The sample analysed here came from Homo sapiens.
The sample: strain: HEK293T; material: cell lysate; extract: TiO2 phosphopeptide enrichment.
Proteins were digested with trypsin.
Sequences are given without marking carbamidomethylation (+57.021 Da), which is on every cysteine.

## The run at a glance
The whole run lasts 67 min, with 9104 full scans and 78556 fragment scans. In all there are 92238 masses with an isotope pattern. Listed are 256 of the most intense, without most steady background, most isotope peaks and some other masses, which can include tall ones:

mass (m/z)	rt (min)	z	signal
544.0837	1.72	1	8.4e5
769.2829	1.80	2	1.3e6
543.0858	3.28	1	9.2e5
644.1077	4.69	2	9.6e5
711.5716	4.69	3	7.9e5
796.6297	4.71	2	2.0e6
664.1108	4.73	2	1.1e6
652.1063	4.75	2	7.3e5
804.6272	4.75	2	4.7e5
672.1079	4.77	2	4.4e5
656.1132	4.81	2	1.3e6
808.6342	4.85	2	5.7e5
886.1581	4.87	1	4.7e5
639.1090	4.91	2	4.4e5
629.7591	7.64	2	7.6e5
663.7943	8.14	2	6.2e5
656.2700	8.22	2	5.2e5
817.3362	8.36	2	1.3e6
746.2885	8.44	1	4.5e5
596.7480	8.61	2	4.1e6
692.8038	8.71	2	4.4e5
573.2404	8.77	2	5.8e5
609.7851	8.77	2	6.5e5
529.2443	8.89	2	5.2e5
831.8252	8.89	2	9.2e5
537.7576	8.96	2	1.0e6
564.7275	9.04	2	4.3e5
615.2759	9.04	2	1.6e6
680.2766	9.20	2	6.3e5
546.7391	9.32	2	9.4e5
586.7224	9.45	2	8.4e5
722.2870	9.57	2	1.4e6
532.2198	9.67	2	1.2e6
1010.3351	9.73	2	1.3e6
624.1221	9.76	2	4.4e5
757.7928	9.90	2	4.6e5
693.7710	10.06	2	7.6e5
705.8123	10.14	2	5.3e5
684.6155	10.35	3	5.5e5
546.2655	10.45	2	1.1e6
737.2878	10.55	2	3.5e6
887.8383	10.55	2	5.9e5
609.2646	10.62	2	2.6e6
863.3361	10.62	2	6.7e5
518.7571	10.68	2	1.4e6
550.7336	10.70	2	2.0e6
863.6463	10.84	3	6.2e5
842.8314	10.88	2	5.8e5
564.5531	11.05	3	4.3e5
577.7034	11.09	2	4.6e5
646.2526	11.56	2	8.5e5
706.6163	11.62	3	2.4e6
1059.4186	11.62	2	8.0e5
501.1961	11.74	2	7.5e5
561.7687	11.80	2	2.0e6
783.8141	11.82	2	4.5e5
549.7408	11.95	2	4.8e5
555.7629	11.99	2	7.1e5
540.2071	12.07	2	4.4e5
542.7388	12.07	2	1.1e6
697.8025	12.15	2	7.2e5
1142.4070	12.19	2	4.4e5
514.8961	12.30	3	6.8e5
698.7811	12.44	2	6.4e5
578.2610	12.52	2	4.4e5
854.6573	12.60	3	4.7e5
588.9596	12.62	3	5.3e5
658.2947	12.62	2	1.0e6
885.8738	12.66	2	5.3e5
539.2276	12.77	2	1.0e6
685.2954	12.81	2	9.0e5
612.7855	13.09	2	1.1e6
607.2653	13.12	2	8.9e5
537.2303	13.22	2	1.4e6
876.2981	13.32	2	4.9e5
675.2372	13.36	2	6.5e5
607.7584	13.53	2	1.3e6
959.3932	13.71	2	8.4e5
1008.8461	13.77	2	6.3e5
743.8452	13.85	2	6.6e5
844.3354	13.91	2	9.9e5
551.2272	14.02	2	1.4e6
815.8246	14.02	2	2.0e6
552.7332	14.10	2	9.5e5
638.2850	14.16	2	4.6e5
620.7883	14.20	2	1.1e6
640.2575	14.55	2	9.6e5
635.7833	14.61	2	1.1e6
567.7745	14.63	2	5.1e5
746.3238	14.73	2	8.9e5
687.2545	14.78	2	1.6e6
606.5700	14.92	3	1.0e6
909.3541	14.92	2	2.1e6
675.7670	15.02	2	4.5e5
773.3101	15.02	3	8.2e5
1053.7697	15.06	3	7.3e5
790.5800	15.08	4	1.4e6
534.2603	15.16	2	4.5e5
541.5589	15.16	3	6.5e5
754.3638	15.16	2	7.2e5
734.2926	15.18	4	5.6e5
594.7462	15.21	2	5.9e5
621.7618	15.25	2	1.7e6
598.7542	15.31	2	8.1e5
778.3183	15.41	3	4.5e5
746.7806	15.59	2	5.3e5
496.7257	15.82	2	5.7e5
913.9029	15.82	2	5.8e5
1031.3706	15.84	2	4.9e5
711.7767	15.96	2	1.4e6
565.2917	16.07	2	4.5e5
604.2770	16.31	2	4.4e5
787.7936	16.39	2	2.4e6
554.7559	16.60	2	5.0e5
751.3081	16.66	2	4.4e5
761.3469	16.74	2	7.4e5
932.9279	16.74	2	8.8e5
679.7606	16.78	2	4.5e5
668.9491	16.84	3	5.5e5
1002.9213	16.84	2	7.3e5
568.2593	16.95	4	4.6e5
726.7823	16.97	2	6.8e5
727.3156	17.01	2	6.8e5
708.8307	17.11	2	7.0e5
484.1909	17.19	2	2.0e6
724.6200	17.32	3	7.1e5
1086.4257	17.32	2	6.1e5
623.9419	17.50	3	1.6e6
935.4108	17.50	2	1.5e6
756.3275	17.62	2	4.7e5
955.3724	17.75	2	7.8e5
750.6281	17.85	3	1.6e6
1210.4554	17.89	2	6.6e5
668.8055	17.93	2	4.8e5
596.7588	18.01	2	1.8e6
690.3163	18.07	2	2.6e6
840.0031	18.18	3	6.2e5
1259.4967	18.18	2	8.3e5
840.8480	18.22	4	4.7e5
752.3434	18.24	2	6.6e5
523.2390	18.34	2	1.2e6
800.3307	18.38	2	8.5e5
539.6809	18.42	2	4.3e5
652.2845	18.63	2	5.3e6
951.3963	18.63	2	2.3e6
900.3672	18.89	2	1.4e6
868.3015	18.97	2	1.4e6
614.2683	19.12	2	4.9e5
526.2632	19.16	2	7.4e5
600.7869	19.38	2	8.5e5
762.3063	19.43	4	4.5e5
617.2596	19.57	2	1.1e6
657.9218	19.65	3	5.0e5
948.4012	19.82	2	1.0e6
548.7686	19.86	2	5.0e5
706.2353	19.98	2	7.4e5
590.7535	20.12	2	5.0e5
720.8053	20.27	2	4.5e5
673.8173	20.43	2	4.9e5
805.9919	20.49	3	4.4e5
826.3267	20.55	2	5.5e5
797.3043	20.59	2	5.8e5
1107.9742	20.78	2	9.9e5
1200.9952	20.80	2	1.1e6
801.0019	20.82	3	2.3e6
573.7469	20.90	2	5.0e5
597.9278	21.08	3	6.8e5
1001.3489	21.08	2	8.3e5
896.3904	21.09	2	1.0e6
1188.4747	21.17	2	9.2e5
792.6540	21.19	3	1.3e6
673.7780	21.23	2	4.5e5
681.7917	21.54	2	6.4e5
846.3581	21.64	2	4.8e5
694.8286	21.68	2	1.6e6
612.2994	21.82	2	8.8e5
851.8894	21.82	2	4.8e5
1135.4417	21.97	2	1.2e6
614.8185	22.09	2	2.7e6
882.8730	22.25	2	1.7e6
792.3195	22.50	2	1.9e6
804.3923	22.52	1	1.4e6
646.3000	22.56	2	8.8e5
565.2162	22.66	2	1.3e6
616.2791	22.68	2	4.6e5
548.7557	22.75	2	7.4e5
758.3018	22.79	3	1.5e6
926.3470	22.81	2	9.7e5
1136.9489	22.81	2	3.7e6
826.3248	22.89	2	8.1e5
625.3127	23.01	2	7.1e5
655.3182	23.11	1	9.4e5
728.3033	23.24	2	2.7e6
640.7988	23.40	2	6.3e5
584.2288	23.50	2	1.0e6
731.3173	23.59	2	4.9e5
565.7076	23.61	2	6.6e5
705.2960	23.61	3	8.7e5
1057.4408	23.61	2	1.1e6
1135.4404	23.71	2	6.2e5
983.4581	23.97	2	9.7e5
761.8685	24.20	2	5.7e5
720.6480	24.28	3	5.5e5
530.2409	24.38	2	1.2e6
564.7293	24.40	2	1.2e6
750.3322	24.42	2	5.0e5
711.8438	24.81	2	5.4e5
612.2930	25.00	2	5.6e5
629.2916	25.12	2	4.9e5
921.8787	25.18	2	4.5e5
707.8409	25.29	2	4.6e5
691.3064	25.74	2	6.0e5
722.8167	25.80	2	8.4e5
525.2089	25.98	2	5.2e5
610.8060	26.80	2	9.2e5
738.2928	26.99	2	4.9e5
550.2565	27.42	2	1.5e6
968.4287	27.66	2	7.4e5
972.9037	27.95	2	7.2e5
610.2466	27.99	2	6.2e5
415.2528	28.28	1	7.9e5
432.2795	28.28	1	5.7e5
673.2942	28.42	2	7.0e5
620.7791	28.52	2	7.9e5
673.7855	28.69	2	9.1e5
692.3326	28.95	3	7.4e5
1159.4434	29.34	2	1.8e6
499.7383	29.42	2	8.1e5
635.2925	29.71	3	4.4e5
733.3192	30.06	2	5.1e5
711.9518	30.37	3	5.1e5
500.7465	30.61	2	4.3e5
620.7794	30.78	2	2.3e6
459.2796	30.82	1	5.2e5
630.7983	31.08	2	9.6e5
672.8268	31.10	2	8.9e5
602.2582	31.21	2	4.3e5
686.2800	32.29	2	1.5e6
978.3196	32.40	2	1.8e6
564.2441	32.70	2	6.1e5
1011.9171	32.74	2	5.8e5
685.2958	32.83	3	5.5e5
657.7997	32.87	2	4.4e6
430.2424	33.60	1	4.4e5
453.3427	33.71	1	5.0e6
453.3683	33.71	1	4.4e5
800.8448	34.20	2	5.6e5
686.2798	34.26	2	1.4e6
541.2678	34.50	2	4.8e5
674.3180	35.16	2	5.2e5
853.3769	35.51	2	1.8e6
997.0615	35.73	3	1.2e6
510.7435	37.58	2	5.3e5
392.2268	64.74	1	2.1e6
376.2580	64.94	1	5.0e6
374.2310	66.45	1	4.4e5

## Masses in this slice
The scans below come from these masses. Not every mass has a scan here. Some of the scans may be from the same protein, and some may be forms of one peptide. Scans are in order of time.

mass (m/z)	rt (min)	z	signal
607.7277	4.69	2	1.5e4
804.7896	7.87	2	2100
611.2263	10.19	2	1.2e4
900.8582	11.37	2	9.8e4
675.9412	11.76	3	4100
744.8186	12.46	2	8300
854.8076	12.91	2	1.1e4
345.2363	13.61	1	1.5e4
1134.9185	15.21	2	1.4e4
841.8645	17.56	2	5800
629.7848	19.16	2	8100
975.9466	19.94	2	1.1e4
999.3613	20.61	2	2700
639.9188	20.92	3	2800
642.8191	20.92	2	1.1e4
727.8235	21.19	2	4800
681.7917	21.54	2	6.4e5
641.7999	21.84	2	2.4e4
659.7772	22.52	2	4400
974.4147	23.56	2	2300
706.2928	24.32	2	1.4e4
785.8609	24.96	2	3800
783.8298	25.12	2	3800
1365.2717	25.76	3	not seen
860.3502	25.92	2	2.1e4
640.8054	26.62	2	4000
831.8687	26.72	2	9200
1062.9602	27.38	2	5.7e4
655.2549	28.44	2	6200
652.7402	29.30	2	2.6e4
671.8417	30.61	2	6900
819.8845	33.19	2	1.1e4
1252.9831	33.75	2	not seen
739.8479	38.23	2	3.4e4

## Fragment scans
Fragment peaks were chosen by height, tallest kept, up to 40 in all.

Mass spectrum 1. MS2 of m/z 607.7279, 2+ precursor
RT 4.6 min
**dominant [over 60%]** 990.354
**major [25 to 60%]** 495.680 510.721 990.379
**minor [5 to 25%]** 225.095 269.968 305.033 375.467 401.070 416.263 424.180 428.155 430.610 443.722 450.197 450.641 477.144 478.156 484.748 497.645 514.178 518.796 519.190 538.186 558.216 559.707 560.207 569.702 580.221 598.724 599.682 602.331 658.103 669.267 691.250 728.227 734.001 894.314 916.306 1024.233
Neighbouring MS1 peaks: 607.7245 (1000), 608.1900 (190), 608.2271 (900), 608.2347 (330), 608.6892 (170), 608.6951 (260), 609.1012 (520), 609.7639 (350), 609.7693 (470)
Fragment assignments: 691.25 y5, 990.35 y8 +PSD, 495.68 y8++, 225.10 b2 +SH, 598.72 parent-H2O++
Candidate sequences:
1. SHPSDESGY[Phospho]R, 60%
From: a variant or close relative of Periphilin-1 (PPHLN1, Q8NEY8), if the peptide is right

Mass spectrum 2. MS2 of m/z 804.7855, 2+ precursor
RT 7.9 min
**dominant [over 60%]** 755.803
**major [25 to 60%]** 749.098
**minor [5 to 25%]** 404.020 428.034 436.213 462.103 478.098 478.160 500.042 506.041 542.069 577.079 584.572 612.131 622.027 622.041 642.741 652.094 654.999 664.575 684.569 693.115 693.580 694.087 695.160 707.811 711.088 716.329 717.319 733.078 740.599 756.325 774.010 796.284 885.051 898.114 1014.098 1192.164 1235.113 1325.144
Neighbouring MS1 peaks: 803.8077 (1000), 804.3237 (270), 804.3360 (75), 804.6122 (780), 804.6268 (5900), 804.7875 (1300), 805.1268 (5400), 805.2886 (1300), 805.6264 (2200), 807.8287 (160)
Fragment assignments: 717.32 y7, 755.80 parent-H3PO4++, 796.28 parent-NH3++
Candidate sequences:
1. RGS[Phospho]ASGS[Phospho]EPAGDSDR, 25%
2. RGSAS[Phospho]GS[Phospho]EPAGDSDR, 20%
3. RGS[Phospho]AS[Phospho]GSEPAGDSDR, 10%
From: Biotin--protein ligase (HLCS, P50747), if the peptide is right

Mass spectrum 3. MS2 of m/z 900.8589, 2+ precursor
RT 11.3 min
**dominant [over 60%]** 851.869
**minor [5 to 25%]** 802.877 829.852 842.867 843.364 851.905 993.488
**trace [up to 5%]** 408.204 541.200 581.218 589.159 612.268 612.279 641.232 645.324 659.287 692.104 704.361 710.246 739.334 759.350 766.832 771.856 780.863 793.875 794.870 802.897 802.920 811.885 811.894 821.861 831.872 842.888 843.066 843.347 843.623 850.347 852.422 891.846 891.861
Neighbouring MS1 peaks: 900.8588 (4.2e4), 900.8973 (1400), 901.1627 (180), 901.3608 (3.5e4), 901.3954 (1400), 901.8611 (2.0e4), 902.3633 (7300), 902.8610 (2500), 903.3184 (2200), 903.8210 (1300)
Fragment assignments: 408.20 y4, 993.49 y11, 766.83 y15++, 850.35 y16++ +S[Phospho], 641.23 b5, 704.36 y8-H2O, 710.25 b6-H3PO4, 851.87 parent-H3PO4++, 891.85 parent-H2O++
Candidate sequences:
1. TS[Phospho]RDTS[Phospho]PSSGSAVSSSK, 55%
2. T[Phospho]SRDTS[Phospho]PSSGSAVSSSK, 20%
3. TSRDT[Phospho]S[Phospho]PSSGSAVSSSK, 5%
From: Periphilin-1 (PPHLN1, Q8NEY8), if the peptide is right

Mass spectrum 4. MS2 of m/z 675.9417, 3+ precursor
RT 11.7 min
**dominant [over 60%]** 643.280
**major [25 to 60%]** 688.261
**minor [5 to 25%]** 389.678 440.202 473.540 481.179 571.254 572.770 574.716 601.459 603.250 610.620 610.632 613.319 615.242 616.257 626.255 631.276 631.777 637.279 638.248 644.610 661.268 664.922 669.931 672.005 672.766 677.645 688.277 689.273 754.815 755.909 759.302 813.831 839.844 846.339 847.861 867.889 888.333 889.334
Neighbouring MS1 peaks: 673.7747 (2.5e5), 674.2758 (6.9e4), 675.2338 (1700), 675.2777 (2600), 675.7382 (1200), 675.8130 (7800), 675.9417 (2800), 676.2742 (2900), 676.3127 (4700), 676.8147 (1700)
Fragment assignments: 688.26 y6, 759.30 y7 +A, 846.34 y8 +S, 481.18 y9++ +D, 440.20 b8++, 661.27 b13-NH3++, 754.82 b15-H3PO4++, 643.28 parent-H3PO4+++, 669.93 parent-H2O+++
Candidate sequences:
1. YRGDTSQAADDSAS[Phospho]TTGSR, 30%
2. YRGDTSQAADDSASTTGS[Phospho]R, 30%
3. YRGDTSQAADDSAST[Phospho]TGSR, 20%
4. YRGDTSQAADDSASTT[Phospho]GSR, 15%
From: Zinc finger and BTB domain-containing protein 1 (ZBTB1, Q9Y2K1)

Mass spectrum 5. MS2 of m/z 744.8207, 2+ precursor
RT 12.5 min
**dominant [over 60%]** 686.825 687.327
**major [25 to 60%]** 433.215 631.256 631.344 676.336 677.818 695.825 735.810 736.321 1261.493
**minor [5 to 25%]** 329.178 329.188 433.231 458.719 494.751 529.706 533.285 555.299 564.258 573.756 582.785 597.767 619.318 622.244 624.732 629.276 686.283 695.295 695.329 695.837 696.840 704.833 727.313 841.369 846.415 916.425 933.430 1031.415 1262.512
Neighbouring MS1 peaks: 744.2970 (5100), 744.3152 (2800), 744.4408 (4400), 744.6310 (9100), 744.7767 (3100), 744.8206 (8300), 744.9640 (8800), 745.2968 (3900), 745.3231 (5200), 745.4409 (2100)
Fragment assignments: 433.22 y4, 619.32 y6 +SV, 676.34 y7 +G, 1031.42 y10 +SS[Phospho]T, 1261.49 y12 +TE, 631.26 y12++, 695.30 y13++ +Q, 329.18 b3 +VQT, 846.42 y9-H3PO4, 933.43 y10-H3PO4, 622.24 y12-H2O++, 686.28 y13-H2O++, 695.84 parent-H3PO4++, 735.81 parent-H2O++
Candidate sequences:
1. VQTESS[Phospho]TGSVGSNR, 60%
2. VQTESST[Phospho]GSVGSNR, 20%
3. VQTES[Phospho]STGSVGSNR, 20%
From: Protein pelota homolog (PELO, Q9BRX2)

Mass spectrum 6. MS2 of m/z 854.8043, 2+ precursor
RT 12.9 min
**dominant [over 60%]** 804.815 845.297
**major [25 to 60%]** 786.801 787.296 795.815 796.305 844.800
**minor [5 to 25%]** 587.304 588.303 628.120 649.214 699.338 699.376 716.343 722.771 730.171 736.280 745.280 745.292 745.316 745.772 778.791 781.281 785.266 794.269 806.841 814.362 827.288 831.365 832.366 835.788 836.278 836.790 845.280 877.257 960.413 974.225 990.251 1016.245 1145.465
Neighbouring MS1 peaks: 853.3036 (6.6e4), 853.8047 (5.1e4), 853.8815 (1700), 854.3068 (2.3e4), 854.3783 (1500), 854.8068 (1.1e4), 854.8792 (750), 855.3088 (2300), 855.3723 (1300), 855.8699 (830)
Fragment assignments: none made
Candidate sequences: not identified

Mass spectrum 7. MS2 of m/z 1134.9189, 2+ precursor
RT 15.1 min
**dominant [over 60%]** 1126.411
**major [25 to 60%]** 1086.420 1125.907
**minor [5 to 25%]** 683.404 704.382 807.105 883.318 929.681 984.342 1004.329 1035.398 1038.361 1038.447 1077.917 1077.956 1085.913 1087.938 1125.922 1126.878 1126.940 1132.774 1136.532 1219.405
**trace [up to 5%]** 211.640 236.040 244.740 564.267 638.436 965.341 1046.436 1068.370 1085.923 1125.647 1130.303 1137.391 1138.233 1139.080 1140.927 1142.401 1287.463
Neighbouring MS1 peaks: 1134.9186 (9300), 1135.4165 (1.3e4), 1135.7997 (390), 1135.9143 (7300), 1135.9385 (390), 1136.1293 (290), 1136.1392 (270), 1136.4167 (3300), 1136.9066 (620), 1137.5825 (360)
Fragment assignments: none made
Candidate sequences: unidentified

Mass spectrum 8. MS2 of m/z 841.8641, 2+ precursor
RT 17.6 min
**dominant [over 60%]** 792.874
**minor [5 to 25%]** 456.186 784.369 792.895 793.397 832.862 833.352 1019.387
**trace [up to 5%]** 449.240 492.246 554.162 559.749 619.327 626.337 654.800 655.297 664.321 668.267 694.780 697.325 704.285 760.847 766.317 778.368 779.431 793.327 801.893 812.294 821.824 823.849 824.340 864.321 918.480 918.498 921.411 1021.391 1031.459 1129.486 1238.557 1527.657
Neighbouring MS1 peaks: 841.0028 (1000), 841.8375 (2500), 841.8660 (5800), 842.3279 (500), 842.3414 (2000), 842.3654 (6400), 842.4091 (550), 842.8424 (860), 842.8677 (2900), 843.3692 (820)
Fragment assignments: 554.16 y5, 1019.39 y9, 668.27 y12++ +TSQ, 449.24 b4, 664.32 b6 +SQ, 1527.66 b14, 456.19 y5-H3PO4, 921.41 y9-H3PO4, 654.80 y13-H3PO4++, 694.78 y13-H2O++, 792.87 parent-H3PO4++, 832.86 parent-H2O++, 833.35 parent-NH3++, 655.30 y13-H3PO4++ iso1
Candidate sequences:
1. YLATSQPRPDS[Phospho]SGSH, 40%
2. YLATSQPRPDSS[Phospho]GSH, 25%
3. YLATSQPRPDSSGS[Phospho]H, 25%
From: Protein tweety homolog 3 (TTYH3, Q9C0H2)

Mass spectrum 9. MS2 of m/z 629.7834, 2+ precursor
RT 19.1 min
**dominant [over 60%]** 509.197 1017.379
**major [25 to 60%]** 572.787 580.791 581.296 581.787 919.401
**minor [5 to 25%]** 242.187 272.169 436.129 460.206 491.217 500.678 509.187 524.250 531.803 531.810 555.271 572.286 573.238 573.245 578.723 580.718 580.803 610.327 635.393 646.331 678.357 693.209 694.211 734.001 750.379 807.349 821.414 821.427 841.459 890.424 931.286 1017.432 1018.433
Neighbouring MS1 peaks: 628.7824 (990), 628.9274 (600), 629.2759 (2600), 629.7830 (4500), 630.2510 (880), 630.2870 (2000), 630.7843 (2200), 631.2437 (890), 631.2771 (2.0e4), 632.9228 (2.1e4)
Fragment assignments: 272.17 y2 +PR, 693.21 y5 +S[Phospho]SS[Phospho], 1017.38 y8 +PNL, 509.20 y8++, 573.24 y9++ +K, 242.19 b2 +IK, 919.40 y8-H3PO4, 460.21 y8-H3PO4++, 500.68 y8-NH3++, 524.25 y9-H3PO4++, 635.39 b6-H3PO4, 580.79 parent-H3PO4++, 581.30 parent-H3PO4++ iso1
Candidate sequences:
1. IKPNLS[Phospho]SS[Phospho]PR, 60%
2. IKPNLSS[Phospho]S[Phospho]PR, 30%
3. IKPNLS[Phospho]S[Phospho]SPR, 10%
From: Isoform 3 of Ligand-dependent corepressor (LCOR, Q96JN0-3)

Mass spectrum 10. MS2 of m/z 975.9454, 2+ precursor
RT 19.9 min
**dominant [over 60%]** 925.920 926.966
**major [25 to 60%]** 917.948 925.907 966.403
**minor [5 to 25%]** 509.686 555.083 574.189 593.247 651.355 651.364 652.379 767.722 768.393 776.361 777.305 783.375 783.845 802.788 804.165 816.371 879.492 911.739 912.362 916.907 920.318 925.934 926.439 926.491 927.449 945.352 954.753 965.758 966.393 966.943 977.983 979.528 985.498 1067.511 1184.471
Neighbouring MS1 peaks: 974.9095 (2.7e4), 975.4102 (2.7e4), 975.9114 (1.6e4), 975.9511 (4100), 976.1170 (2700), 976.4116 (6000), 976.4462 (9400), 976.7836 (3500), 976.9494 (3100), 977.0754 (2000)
Fragment assignments: 593.25 y5, 768.39 b8, 926.97 parent-H3PO4++, 966.94 parent-H2O++
Candidate sequences:
1. AGLGSPERPPKTS[Phospho]PGS[Phospho]PR, 50%
2. AGLGSPERPPKT[Phospho]SPGS[Phospho]PR, 5%
From: Coiled-coil domain-containing protein 86 (CCDC86, Q9H6F5), if the peptide is right

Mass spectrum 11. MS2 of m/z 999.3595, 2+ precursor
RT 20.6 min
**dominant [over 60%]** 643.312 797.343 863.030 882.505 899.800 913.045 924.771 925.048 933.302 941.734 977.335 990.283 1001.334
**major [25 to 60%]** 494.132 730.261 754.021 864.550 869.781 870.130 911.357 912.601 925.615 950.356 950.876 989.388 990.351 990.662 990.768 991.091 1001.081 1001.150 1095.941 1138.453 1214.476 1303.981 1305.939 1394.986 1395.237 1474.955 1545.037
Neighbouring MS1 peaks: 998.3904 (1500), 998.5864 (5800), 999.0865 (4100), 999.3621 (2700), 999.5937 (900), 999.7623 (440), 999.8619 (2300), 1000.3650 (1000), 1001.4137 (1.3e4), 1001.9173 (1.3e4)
Fragment assignments: 990.35 y7, 494.13 b3 +YY[Phospho]S, 730.26 b5 +HV, 950.36 parent-H3PO4++
Candidate sequences:
1. YY[Phospho]SHVDYRDY[Phospho]DEGR, 20%
2. YY[Phospho]SHVDY[Phospho]RDYDEGR, 15%
3. YYS[Phospho]HVDY[Phospho]RDYDEGR, 10%
From: Periphilin-1 (PPHLN1, Q8NEY8), if the peptide is right

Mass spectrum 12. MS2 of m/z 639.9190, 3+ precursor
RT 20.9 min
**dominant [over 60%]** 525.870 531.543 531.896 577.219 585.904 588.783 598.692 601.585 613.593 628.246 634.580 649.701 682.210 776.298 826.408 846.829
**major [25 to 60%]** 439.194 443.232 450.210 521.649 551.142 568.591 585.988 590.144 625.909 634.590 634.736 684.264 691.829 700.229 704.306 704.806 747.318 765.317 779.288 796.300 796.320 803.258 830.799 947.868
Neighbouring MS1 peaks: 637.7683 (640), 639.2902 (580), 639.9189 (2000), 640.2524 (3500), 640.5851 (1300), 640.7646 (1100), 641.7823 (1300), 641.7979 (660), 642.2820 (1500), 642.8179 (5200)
Fragment assignments: 577.22 y8++, 634.74 y9++ +D, 684.26 y10++ +V, 796.32 y12++ +SH, 765.32 b6, 779.29 b11++, 747.32 b6-H2O
Candidate sequences:
1. YYSHVDYRDY[Phospho]DEGR, 55%
2. YYSHVDY[Phospho]RDYDEGR, 30%
From: Periphilin-1 (PPHLN1, Q8NEY8)

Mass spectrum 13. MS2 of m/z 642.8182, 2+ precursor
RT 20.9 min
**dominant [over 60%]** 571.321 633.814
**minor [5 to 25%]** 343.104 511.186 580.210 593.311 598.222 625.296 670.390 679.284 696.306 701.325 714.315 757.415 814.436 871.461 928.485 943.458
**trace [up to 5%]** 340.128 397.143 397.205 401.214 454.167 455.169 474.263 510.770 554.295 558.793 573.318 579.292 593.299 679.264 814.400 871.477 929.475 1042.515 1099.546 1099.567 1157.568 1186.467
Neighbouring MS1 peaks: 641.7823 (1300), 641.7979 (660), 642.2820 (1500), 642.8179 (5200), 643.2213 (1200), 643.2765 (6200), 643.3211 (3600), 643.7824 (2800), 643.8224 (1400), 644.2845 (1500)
Fragment assignments: 474.26 y4, 571.32 y5 +P, 670.39 y6 +V, 757.42 y7 +S, 814.44 y8 +G, 871.46 y9 +G, 928.49 y10 +G, 1042.52 y12 +GG, 1099.55 y13 +G, 714.32 b10, 554.30 y5-NH3, 340.13 b5-NH3, 397.14 b6-NH3, 454.17 b7-NH3, 511.19 b8-NH3, 598.22 b9-NH3, 696.31 b10-H2O, 633.81 parent-H2O++, 397.21 PGIE internal
Candidate sequences:
1. QGGGGGGGSVPGIER, 99%
From: Heterogeneous nuclear ribonucleoprotein M (HNRNPM, P52272)

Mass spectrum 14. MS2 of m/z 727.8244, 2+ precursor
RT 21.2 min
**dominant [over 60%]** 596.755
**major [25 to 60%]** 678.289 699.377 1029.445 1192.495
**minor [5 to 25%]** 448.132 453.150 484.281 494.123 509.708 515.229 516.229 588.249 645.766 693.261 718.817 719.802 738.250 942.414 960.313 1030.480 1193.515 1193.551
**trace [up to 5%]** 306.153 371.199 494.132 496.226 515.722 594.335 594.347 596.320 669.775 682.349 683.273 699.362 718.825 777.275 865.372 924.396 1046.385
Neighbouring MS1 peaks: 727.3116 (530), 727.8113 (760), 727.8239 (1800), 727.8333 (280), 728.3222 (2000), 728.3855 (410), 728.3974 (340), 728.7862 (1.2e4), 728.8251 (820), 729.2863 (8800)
Fragment assignments: 371.20 y3 +SHK, 484.28 y4 +I, 699.38 y6 +SQ, 942.41 y7 +Y[Phospho], 1029.45 y8 +S, 515.23 y8++, 1192.50 y9 +Y, 596.76 y9++, 678.29 y10++ +Y, 594.34 y5-H2O, 682.35 y6-NH3, 924.40 y7-H2O, 588.25 y9-NH3++, 669.78 y10-NH3++, 738.25 b5-H2O, 645.77 b10-H2O++, 718.82 parent-H2O++, 494.13 YSY[Phospho] internal
Candidate sequences:
1. VYYSY[Phospho]SQISHK, 99%
From: Tuftelin-interacting protein 11 (TFIP11, Q9UBB9)

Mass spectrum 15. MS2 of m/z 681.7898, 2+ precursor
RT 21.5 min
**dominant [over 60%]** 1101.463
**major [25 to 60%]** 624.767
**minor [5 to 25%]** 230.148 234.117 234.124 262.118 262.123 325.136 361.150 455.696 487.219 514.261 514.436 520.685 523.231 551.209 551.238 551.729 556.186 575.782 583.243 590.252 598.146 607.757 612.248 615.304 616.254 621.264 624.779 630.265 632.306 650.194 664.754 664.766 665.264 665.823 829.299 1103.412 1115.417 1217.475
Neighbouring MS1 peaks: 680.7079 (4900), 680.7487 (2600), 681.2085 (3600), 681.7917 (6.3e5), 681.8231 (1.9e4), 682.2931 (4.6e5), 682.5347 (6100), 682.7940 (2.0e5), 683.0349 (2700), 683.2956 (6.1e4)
Fragment assignments: 514.26 y4, 615.30 y5 +T, 1101.46 y9, 551.24 y9++, 624.77 y10++ +F, 262.12 b2 +NF, 1115.42 b9, 230.15 y2-H2O, 616.25 y10-NH3++, 234.12 a2
Candidate sequences:
1. NFGSY[Phospho]VTHETK, 95%
From: Dynein light chain 1, cytoplasmic (DYNLL1, P63167) (or a close relative)

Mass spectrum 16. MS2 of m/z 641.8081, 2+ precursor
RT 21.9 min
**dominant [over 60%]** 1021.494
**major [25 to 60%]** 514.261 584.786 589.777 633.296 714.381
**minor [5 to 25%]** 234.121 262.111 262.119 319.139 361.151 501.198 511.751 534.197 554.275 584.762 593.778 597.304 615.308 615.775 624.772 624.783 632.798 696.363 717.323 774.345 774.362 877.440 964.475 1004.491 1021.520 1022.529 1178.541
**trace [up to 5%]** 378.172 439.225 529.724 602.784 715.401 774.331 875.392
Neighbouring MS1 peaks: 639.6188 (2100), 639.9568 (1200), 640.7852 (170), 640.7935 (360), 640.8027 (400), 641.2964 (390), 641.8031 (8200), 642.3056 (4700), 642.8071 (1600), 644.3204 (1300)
Relative to scan 15, this peptide measures about 79.96 Da lighter. Recurring here: scan 15's b2, y4 and y5. Moved by the same mass, divided by the ion's charge: scan 15's y9 to 1021.49, y10++ to 584.79.
Fragment assignments: 514.26 y4, 615.31 y5 +T, 714.38 y6 +V, 877.44 y7 +Y, 439.23 y7++, 964.48 y8 +S, 1021.49 y9 +G, 584.79 y10++ +F, 262.12 b2 +NF, 319.14 b3 +G, 597.30 y5-H2O, 696.36 y6-H2O, 234.12 a2, 632.80 parent-H2O++, 633.30 parent-NH3++
Candidate sequences:
1. NFGSYVTHETK, 99%
From: Dynein light chain 1, cytoplasmic (DYNLL1, P63167) (or a close relative)

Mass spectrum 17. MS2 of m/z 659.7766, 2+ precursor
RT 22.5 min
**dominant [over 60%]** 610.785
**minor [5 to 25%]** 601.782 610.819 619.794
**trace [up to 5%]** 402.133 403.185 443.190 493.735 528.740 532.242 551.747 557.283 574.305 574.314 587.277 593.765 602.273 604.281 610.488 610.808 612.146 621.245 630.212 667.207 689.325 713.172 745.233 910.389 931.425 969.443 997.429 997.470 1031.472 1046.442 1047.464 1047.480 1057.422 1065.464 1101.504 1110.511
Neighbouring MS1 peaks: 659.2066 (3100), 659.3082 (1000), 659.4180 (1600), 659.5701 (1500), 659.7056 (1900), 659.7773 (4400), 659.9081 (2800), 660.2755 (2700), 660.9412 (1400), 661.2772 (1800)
Fragment assignments: 574.31 y4, 689.33 y5 +D, 630.21 b5, 745.23 b6 +D, 557.28 y4-NH3, 493.74 y8-H3PO4++, 532.24 b5-H3PO4, 931.43 b8-H3PO4, 1046.44 b9-H3PO4, 610.79 parent-H3PO4++
Candidate sequences:
1. FSLS[Phospho]DDQRDR, 95%
From: Ankyrin repeat domain-containing protein 11 (ANKRD11, Q6UB99)

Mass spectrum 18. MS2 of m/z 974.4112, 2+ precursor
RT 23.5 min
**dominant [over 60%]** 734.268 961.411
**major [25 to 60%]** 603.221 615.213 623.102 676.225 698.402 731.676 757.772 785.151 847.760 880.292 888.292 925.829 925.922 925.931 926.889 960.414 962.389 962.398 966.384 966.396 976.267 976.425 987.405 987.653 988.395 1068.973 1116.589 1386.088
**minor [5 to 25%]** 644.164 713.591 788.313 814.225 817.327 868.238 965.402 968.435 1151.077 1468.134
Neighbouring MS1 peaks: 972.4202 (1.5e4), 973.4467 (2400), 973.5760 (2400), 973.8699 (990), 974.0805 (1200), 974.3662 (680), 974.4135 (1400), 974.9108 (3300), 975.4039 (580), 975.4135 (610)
Fragment assignments: 961.41 y10, 734.27 b7, 987.41 b10 +PGV, 1116.59 y13-H3PO4, 965.40 parent-H2O++
Candidate sequences:
1. MEEESGAPGVPS[Phospho]GNGAPGPK, 60%
From: Heterogeneous nuclear ribonucleoprotein M (HNRNPM, P52272), if the peptide is right

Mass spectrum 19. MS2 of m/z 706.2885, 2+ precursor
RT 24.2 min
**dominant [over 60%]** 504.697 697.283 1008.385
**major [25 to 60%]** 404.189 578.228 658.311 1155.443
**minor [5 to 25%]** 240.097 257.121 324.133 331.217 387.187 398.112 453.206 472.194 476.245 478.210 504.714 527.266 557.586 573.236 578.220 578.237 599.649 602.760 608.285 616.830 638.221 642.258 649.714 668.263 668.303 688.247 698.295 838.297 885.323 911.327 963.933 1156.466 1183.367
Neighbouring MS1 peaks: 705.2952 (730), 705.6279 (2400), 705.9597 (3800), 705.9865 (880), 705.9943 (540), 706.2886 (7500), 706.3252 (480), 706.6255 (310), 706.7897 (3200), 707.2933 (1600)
Fragment assignments: 453.21 y3 +YDR, 668.30 y6 +GAS, 911.33 y7 +Y[Phospho], 1008.39 y8 +P, 504.70 y8++, 1155.44 y9 +F, 578.23 y9++, 642.26 y10++ +Q, 257.12 b2 +QQ, 404.19 b3 +F, 240.10 b2-NH3, 697.28 parent-H2O++, 398.11 PY[Phospho]G internal
Candidate sequences:
1. QQFPY[Phospho]GASYDR, 99%
From: AT-rich interactive domain-containing protein 1B (ARID1B, Q8NFD5)

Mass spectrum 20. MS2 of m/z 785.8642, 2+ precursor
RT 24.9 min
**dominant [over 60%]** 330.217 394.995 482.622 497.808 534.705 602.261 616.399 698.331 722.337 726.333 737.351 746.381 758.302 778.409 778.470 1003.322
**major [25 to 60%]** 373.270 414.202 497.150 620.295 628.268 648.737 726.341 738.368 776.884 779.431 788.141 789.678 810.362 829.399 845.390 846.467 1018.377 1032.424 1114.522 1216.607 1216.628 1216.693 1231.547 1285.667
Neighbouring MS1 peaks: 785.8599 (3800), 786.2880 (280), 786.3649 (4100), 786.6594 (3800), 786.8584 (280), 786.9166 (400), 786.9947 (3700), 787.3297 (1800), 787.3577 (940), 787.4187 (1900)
Fragment assignments: 726.34 y6, 602.26 b6, 845.39 b8 +DK, 620.30 b12-H2O++
Candidate sequences:
1. ANSPTMDKLLADS[Phospho]K, 40%
2. ANS[Phospho]PTMDKLLADSK, 15%
From: Formin-like protein 1 (FMNL1, O95466), if the peptide is right

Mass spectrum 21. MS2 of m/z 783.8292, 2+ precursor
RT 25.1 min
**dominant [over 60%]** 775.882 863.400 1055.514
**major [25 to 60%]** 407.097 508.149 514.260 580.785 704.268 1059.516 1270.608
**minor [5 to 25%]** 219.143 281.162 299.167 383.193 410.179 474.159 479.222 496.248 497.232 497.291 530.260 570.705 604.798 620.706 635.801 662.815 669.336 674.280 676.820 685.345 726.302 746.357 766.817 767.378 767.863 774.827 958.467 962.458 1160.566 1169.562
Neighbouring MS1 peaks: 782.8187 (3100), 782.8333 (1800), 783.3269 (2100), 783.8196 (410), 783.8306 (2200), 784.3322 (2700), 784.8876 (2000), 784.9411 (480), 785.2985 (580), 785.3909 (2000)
Fragment assignments: 863.40 y8, 962.46 y9 +V, 1059.52 y10 +P, 530.26 y10++, 1160.57 y11 +T, 580.79 y11++, 407.10 b2 +YY[Phospho], 508.15 b3 +T, 704.27 b5 +PV, 774.83 parent-H2O++
Candidate sequences:
1. YY[Phospho]TPVPCESATAK, 55%
2. Y[Phospho]YTPVPCESATAK, 30%
From: Signal transducer and activator of transcription 5B (STAT5B, P51692)

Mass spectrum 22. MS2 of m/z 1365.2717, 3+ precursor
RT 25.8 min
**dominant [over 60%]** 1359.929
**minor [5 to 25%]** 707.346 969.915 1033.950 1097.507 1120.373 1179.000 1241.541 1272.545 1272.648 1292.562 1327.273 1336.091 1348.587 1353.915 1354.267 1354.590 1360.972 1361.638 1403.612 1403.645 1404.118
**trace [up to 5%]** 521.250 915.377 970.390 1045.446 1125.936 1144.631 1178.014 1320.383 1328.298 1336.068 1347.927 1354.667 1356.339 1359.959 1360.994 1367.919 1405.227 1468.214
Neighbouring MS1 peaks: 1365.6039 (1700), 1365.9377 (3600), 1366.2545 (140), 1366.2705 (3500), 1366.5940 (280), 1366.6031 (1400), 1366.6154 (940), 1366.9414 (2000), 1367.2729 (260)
Fragment assignments: 1045.45 y8
Candidate sequences:
1. ISGATFSVGSGSVYAYGVM[Oxidation]DRGYSYDLEVEQAY[Phospho]DLAR picked at isotope +1, 20%
2. ISGATFSVGSGSVYAYGVM[Oxidation]DRGYSY[Phospho]DLEVEQAYDLAR picked at isotope +1, 5%
From: Proteasome subunit beta type-5 (PSMB5, P28074), if the peptide is right

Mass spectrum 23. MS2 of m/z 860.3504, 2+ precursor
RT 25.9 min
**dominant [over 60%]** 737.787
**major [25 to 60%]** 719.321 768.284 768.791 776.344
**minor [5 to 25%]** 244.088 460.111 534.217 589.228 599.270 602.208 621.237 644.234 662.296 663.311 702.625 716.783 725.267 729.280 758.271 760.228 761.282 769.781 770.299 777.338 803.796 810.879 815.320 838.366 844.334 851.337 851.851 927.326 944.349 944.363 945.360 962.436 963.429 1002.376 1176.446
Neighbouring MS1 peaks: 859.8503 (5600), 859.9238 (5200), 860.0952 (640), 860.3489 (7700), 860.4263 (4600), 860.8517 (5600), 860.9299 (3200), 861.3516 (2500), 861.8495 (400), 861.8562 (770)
Fragment assignments: 662.30 y6, 719.32 y7 +G, 776.34 y8 +G, 962.44 y9 +W, 768.28 y13++, 803.80 y14++ +A, 644.23 b5, 758.27 b6 +N, 944.35 b7 +W, 927.33 b7-NH3, 851.34 parent-H2O++, 851.85 parent-NH3++, 460.11 SEY[Phospho] internal, 768.79 y13++ iso1
Candidate sequences:
1. LASEY[Phospho]NWGGPESSDK, 98%
From: N-terminal kinase-like protein (SCYL1, Q96KG9)

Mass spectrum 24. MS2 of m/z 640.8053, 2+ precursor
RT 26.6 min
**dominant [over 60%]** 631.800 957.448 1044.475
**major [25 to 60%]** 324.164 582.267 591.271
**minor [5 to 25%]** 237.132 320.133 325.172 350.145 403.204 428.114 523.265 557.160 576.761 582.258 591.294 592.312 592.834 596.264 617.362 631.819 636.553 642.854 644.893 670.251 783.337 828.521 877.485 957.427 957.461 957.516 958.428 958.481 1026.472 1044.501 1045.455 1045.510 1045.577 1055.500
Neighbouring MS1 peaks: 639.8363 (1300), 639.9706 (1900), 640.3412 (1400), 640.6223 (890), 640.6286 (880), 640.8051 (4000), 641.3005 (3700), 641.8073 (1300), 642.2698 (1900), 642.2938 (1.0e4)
Fragment assignments: 617.36 y5, 957.45 y7 +PY[Phospho], 1044.48 y8 +S, 591.27 y9++ +H, 237.13 b2 +VH, 324.16 b3 +S, 1026.47 y8-H2O, 582.27 y9-H2O++, 403.20 b4-H2O, 631.80 parent-H2O++, 670.25 PY[Phospho]EIS internal, 783.34 PY[Phospho]EISI internal
Candidate sequences:
1. VHSPY[Phospho]EISIR, 90%
From: Synaptosomal-associated protein 47 (SNAP47, Q5SQN1)

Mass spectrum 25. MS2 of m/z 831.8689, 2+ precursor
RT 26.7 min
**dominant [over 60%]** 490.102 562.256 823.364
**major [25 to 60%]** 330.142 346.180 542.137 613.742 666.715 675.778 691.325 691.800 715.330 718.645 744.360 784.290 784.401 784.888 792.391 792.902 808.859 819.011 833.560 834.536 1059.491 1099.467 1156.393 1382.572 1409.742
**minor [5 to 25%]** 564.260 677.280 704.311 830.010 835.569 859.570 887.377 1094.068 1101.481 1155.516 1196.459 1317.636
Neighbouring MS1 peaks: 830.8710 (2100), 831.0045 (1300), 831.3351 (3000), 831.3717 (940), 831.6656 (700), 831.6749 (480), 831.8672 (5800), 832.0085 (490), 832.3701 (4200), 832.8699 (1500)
Fragment assignments: 346.18 y3 +GNR, 562.26 y5 +SE, 677.28 y6 +D, 887.38 b7, 1101.48 b9 +VD, 823.36 parent-NH3++
Candidate sequences:
1. RGPGLYY[Phospho]VDSEGNR, 45%
2. RGPGLY[Phospho]YVDSEGNR, 45%
From: Proteasome subunit beta type-5 (PSMB5, P28074)

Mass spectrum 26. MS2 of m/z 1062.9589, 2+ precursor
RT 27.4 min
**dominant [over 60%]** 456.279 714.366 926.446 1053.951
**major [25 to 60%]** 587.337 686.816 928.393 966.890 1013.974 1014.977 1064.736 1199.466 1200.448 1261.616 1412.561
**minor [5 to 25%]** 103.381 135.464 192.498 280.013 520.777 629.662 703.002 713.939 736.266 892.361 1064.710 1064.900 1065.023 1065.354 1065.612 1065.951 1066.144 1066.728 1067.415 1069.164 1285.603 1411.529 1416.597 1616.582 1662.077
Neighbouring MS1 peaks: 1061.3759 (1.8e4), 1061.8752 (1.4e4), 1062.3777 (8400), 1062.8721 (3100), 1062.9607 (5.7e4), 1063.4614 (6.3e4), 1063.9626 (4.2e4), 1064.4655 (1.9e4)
Fragment assignments: 1199.47 y10, 1411.53 y12 +PD, 456.28 b4, 714.37 b6 +EE, 926.45 b8 +PD, 1285.60 b12, 686.82 b13++ +S, 736.27 y5-NH3, 966.89 b17-H2O++, 1013.97 parent-H3PO4++, 1053.95 parent-H2O++
Candidate sequences:
1. KLDVEEPDSANSSFY[Phospho]STR, 75%
2. KLDVEEPDSANSSFYS[Phospho]TR, 10%
From: Nuclear mitotic apparatus protein 1 (NUMA1, Q14980)

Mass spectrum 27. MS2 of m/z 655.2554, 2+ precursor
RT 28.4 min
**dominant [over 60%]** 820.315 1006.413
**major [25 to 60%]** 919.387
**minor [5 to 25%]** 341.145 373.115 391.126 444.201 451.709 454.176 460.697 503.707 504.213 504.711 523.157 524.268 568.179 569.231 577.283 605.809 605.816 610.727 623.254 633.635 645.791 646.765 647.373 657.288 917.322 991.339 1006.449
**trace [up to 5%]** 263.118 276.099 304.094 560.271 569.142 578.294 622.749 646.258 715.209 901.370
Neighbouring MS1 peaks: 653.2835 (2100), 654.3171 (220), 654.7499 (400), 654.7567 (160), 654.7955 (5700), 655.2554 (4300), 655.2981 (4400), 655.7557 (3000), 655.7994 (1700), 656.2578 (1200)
Fragment assignments: 577.28 y5, 820.32 y6 +Y[Phospho], 919.39 y7 +V, 1006.41 y8 +S, 503.71 y8++, 569.23 y9++ +M, 304.09 b3 +DGM, 391.13 b4 +S, 901.37 y7-H2O, 373.12 b4-H2O, 715.21 b6-H2O, 276.10 a3, 646.26 parent-H2O++, 504.21 y8++ iso1
Candidate sequences:
1. DGMSVY[Phospho]DSLDK, 99%
From: Serine/threonine-protein kinase A-Raf (ARAF, P10398)

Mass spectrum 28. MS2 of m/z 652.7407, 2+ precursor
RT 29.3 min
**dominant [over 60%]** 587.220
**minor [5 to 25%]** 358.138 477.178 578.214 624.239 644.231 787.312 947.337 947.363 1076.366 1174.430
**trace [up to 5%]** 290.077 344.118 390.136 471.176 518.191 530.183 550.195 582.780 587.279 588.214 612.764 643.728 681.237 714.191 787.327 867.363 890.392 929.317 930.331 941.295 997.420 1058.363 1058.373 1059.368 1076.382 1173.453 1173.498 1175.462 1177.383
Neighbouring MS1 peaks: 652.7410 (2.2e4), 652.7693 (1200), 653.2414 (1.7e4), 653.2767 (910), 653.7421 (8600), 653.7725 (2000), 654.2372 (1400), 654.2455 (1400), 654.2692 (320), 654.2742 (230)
Fragment assignments: 477.18 y3 +Y[Phospho]SK, 624.24 y4 +F, 787.31 y5 +Y, 947.34 y6 +C, 1076.38 y7 +E, 1173.45 y8 +P, 587.22 y8++, 358.14 b3 +MPE, 681.24 b5 +CY, 929.32 y6-H2O, 1058.37 y7-H2O, 1059.37 y7-NH3, 530.18 y7-NH3++, 578.21 y8-H2O++, 643.73 parent-H2O++, 644.23 parent-NH3++, 550.20 PECY internal
Candidate sequences:
1. MPECYFY[Phospho]SK, 99%
From: Cleavage and polyadenylation specificity factor subunit 4 (CPSF4, O95639) (or a close relative)

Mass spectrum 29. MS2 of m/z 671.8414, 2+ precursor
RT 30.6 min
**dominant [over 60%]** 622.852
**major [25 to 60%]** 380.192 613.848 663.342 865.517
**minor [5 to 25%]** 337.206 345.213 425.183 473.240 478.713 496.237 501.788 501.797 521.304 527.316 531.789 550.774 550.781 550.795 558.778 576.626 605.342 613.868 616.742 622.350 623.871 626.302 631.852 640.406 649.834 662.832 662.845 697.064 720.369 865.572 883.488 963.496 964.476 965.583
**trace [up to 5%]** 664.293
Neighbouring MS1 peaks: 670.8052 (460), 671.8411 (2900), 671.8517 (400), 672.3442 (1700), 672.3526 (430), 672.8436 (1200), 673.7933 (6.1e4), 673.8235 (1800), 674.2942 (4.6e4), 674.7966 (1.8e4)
Fragment assignments: 345.21 y3 +PTK, 963.50 y8, 550.78 y9++ +H, 380.19 b3 +ELH, 527.32 y5-H3PO4, 640.41 y6-H3PO4, 720.37 y6-H2O, 865.52 y8-H3PO4, 473.24 y8-H2O++, 501.79 y9-H3PO4++, 622.85 parent-H3PO4++, 662.83 parent-H2O++
Candidate sequences:
1. ELHPQLLS[Phospho]PTK, 98%
From: Guanine nucleotide exchange factor for Rab-3A (RAB3IL1, Q8TBN0)

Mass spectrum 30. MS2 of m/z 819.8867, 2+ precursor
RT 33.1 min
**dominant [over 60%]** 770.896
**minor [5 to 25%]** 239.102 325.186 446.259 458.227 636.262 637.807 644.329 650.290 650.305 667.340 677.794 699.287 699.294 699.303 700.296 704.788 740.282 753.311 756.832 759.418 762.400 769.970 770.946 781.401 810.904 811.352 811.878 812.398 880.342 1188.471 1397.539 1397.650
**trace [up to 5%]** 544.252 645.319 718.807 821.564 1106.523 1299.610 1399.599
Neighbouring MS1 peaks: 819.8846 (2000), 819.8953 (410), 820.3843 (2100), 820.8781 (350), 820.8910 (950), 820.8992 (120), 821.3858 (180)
Fragment assignments: 446.26 y4, 759.42 y7 +LEA, 699.29 y13++, 880.34 b8, 1299.61 y13-H3PO4, 650.31 y13-H3PO4++, 667.34 b7-H3PO4, 770.90 parent-H3PO4++
Candidate sequences:
1. KLPSDS[Phospho]GDLEALEGK, 50%
2. KLPS[Phospho]DSGDLEALEGK, 40%
From: Ribosome quality control complex subunit NEMF (NEMF, O60524)

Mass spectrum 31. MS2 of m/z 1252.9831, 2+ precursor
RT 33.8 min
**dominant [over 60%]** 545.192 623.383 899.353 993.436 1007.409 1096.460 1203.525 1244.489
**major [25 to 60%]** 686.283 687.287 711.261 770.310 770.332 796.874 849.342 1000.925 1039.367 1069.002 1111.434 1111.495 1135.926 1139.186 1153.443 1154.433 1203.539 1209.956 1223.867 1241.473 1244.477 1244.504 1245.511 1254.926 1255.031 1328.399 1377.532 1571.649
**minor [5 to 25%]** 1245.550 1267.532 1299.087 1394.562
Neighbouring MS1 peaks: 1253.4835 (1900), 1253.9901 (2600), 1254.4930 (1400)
Fragment assignments: 770.31 y6, 899.35 y7 +E, 1111.43 y9 +PD, 686.28 b5, 849.34 b6 +Y, 1007.41 b8 +SA, 1394.56 b12, 1377.53 b12-NH3, 1244.48 parent-NH3++
Candidate sequences:
1. TVIEY[Phospho]YSASNGEPDEDAYDMR, 80%
2. TVIEYY[Phospho]SASNGEPDEDAYDMR, 10%
From: N-alpha-acetyltransferase 20 (NAA20, P61599)

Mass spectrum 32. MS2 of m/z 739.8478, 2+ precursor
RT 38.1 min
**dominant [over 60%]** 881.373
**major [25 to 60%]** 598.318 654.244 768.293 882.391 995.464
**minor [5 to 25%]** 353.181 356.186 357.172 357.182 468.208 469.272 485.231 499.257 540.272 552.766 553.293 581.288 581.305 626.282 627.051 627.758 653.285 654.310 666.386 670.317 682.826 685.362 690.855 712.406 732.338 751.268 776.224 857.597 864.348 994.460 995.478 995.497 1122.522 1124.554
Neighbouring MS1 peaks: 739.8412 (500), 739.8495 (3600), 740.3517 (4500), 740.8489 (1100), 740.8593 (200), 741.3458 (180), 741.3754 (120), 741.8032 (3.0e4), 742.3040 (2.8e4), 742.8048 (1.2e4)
Fragment assignments: 654.24 y6, 768.29 y7 +N, 881.37 y8 +L, 994.46 y9 +I, 1122.52 y10 +Q, 626.28 y11++ +E, 682.83 y12++ +L, 357.17 b3 +NLE, 485.23 b4 +Q, 598.32 b5 +I, 499.26 y5-H3PO4, 670.32 y7-H3PO4, 751.27 y7-NH3, 864.35 y8-NH3, 552.77 y10-H2O++, 468.21 b4-NH3, 581.29 b5-NH3, 690.86 parent-H3PO4++, 469.27 QILN internal
Candidate sequences:
1. NLEQILNGGES[Phospho]PK, 99%
From: Striatin-3 (STRN3, Q13033)

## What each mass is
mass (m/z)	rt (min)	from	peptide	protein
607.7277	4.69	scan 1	SHPSDESGY[Phospho]R (uncertain)	a variant or close relative of PPHLN1, if the peptide is right
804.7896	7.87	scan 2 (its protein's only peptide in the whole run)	RGS[Phospho]ASGS[Phospho]EPAGDSDR (only a guess)	HLCS, if the peptide is right (rests on one peptide)
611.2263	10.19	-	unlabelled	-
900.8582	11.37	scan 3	TS[Phospho]RDTS[Phospho]PSSGSAVSSSK (uncertain)	PPHLN1, if the peptide is right
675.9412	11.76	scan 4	YRGDTSQAADDSAS[Phospho]TTGSR (site uncertain)	ZBTB1
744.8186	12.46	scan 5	VQTESS[Phospho]TGSVGSNR (site uncertain)	PELO
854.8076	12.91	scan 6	unlabelled	-
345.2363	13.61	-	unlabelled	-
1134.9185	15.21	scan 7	unlabelled	-
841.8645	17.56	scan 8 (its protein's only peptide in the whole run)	YLATSQPRPDS[Phospho]SGSH (site uncertain)	TTYH3 (rests on one peptide)
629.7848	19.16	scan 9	IKPNLS[Phospho]SS[Phospho]PR (site uncertain)	LCOR
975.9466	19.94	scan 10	AGLGSPERPPKTS[Phospho]PGS[Phospho]PR (uncertain)	CCDC86, if the peptide is right
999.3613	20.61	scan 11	YY[Phospho]SHVDYRDY[Phospho]DEGR (only a guess)	PPHLN1, if the peptide is right
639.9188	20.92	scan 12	YYSHVDYRDY[Phospho]DEGR (site uncertain)	PPHLN1
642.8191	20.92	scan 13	QGGGGGGGSVPGIER	HNRNPM
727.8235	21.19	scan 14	VYYSY[Phospho]SQISHK	TFIP11
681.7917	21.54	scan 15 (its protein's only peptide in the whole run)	NFGSY[Phospho]VTHETK	DYNLL1 (or a close relative) (rests on one peptide)
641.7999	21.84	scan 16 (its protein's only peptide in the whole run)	NFGSYVTHETK	DYNLL1 (or a close relative) (rests on one peptide)
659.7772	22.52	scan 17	FSLS[Phospho]DDQRDR	ANKRD11
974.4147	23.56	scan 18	MEEESGAPGVPS[Phospho]GNGAPGPK (uncertain)	HNRNPM, if the peptide is right
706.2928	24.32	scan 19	QQFPY[Phospho]GASYDR	ARID1B
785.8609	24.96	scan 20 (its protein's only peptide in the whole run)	ANSPTMDKLLADS[Phospho]K (only a guess)	FMNL1, if the peptide is right (rests on one peptide)
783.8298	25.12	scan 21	YY[Phospho]TPVPCESATAK (site uncertain)	STAT5B
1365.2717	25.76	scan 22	ISGATFSVGSGSVYAYGVM[Oxidation]DRGYSYDLEVEQAY[Phospho]DLAR picked at isotope +1 (only a guess)	PSMB5, if the peptide is right
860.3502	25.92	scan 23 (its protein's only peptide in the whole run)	LASEY[Phospho]NWGGPESSDK	SCYL1 (rests on one peptide)
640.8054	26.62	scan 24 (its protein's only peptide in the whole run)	VHSPY[Phospho]EISIR	SNAP47 (rests on one peptide)
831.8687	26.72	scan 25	RGPGLYY[Phospho]VDSEGNR (site uncertain)	PSMB5
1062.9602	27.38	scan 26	KLDVEEPDSANSSFY[Phospho]STR (site uncertain)	NUMA1
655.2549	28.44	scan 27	DGMSVY[Phospho]DSLDK	ARAF
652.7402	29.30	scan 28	MPECYFY[Phospho]SK	CPSF4 (or a close relative)
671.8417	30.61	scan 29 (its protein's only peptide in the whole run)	ELHPQLLS[Phospho]PTK	RAB3IL1 (rests on one peptide)
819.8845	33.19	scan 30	KLPSDS[Phospho]GDLEALEGK (site uncertain)	NEMF
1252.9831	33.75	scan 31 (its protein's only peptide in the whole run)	TVIEY[Phospho]YSASNGEPDEDAYDMR (site uncertain)	NAA20 (rests on one peptide)
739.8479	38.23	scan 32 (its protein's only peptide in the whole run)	NLEQILNGGES[Phospho]PK	STRN3 (rests on one peptide)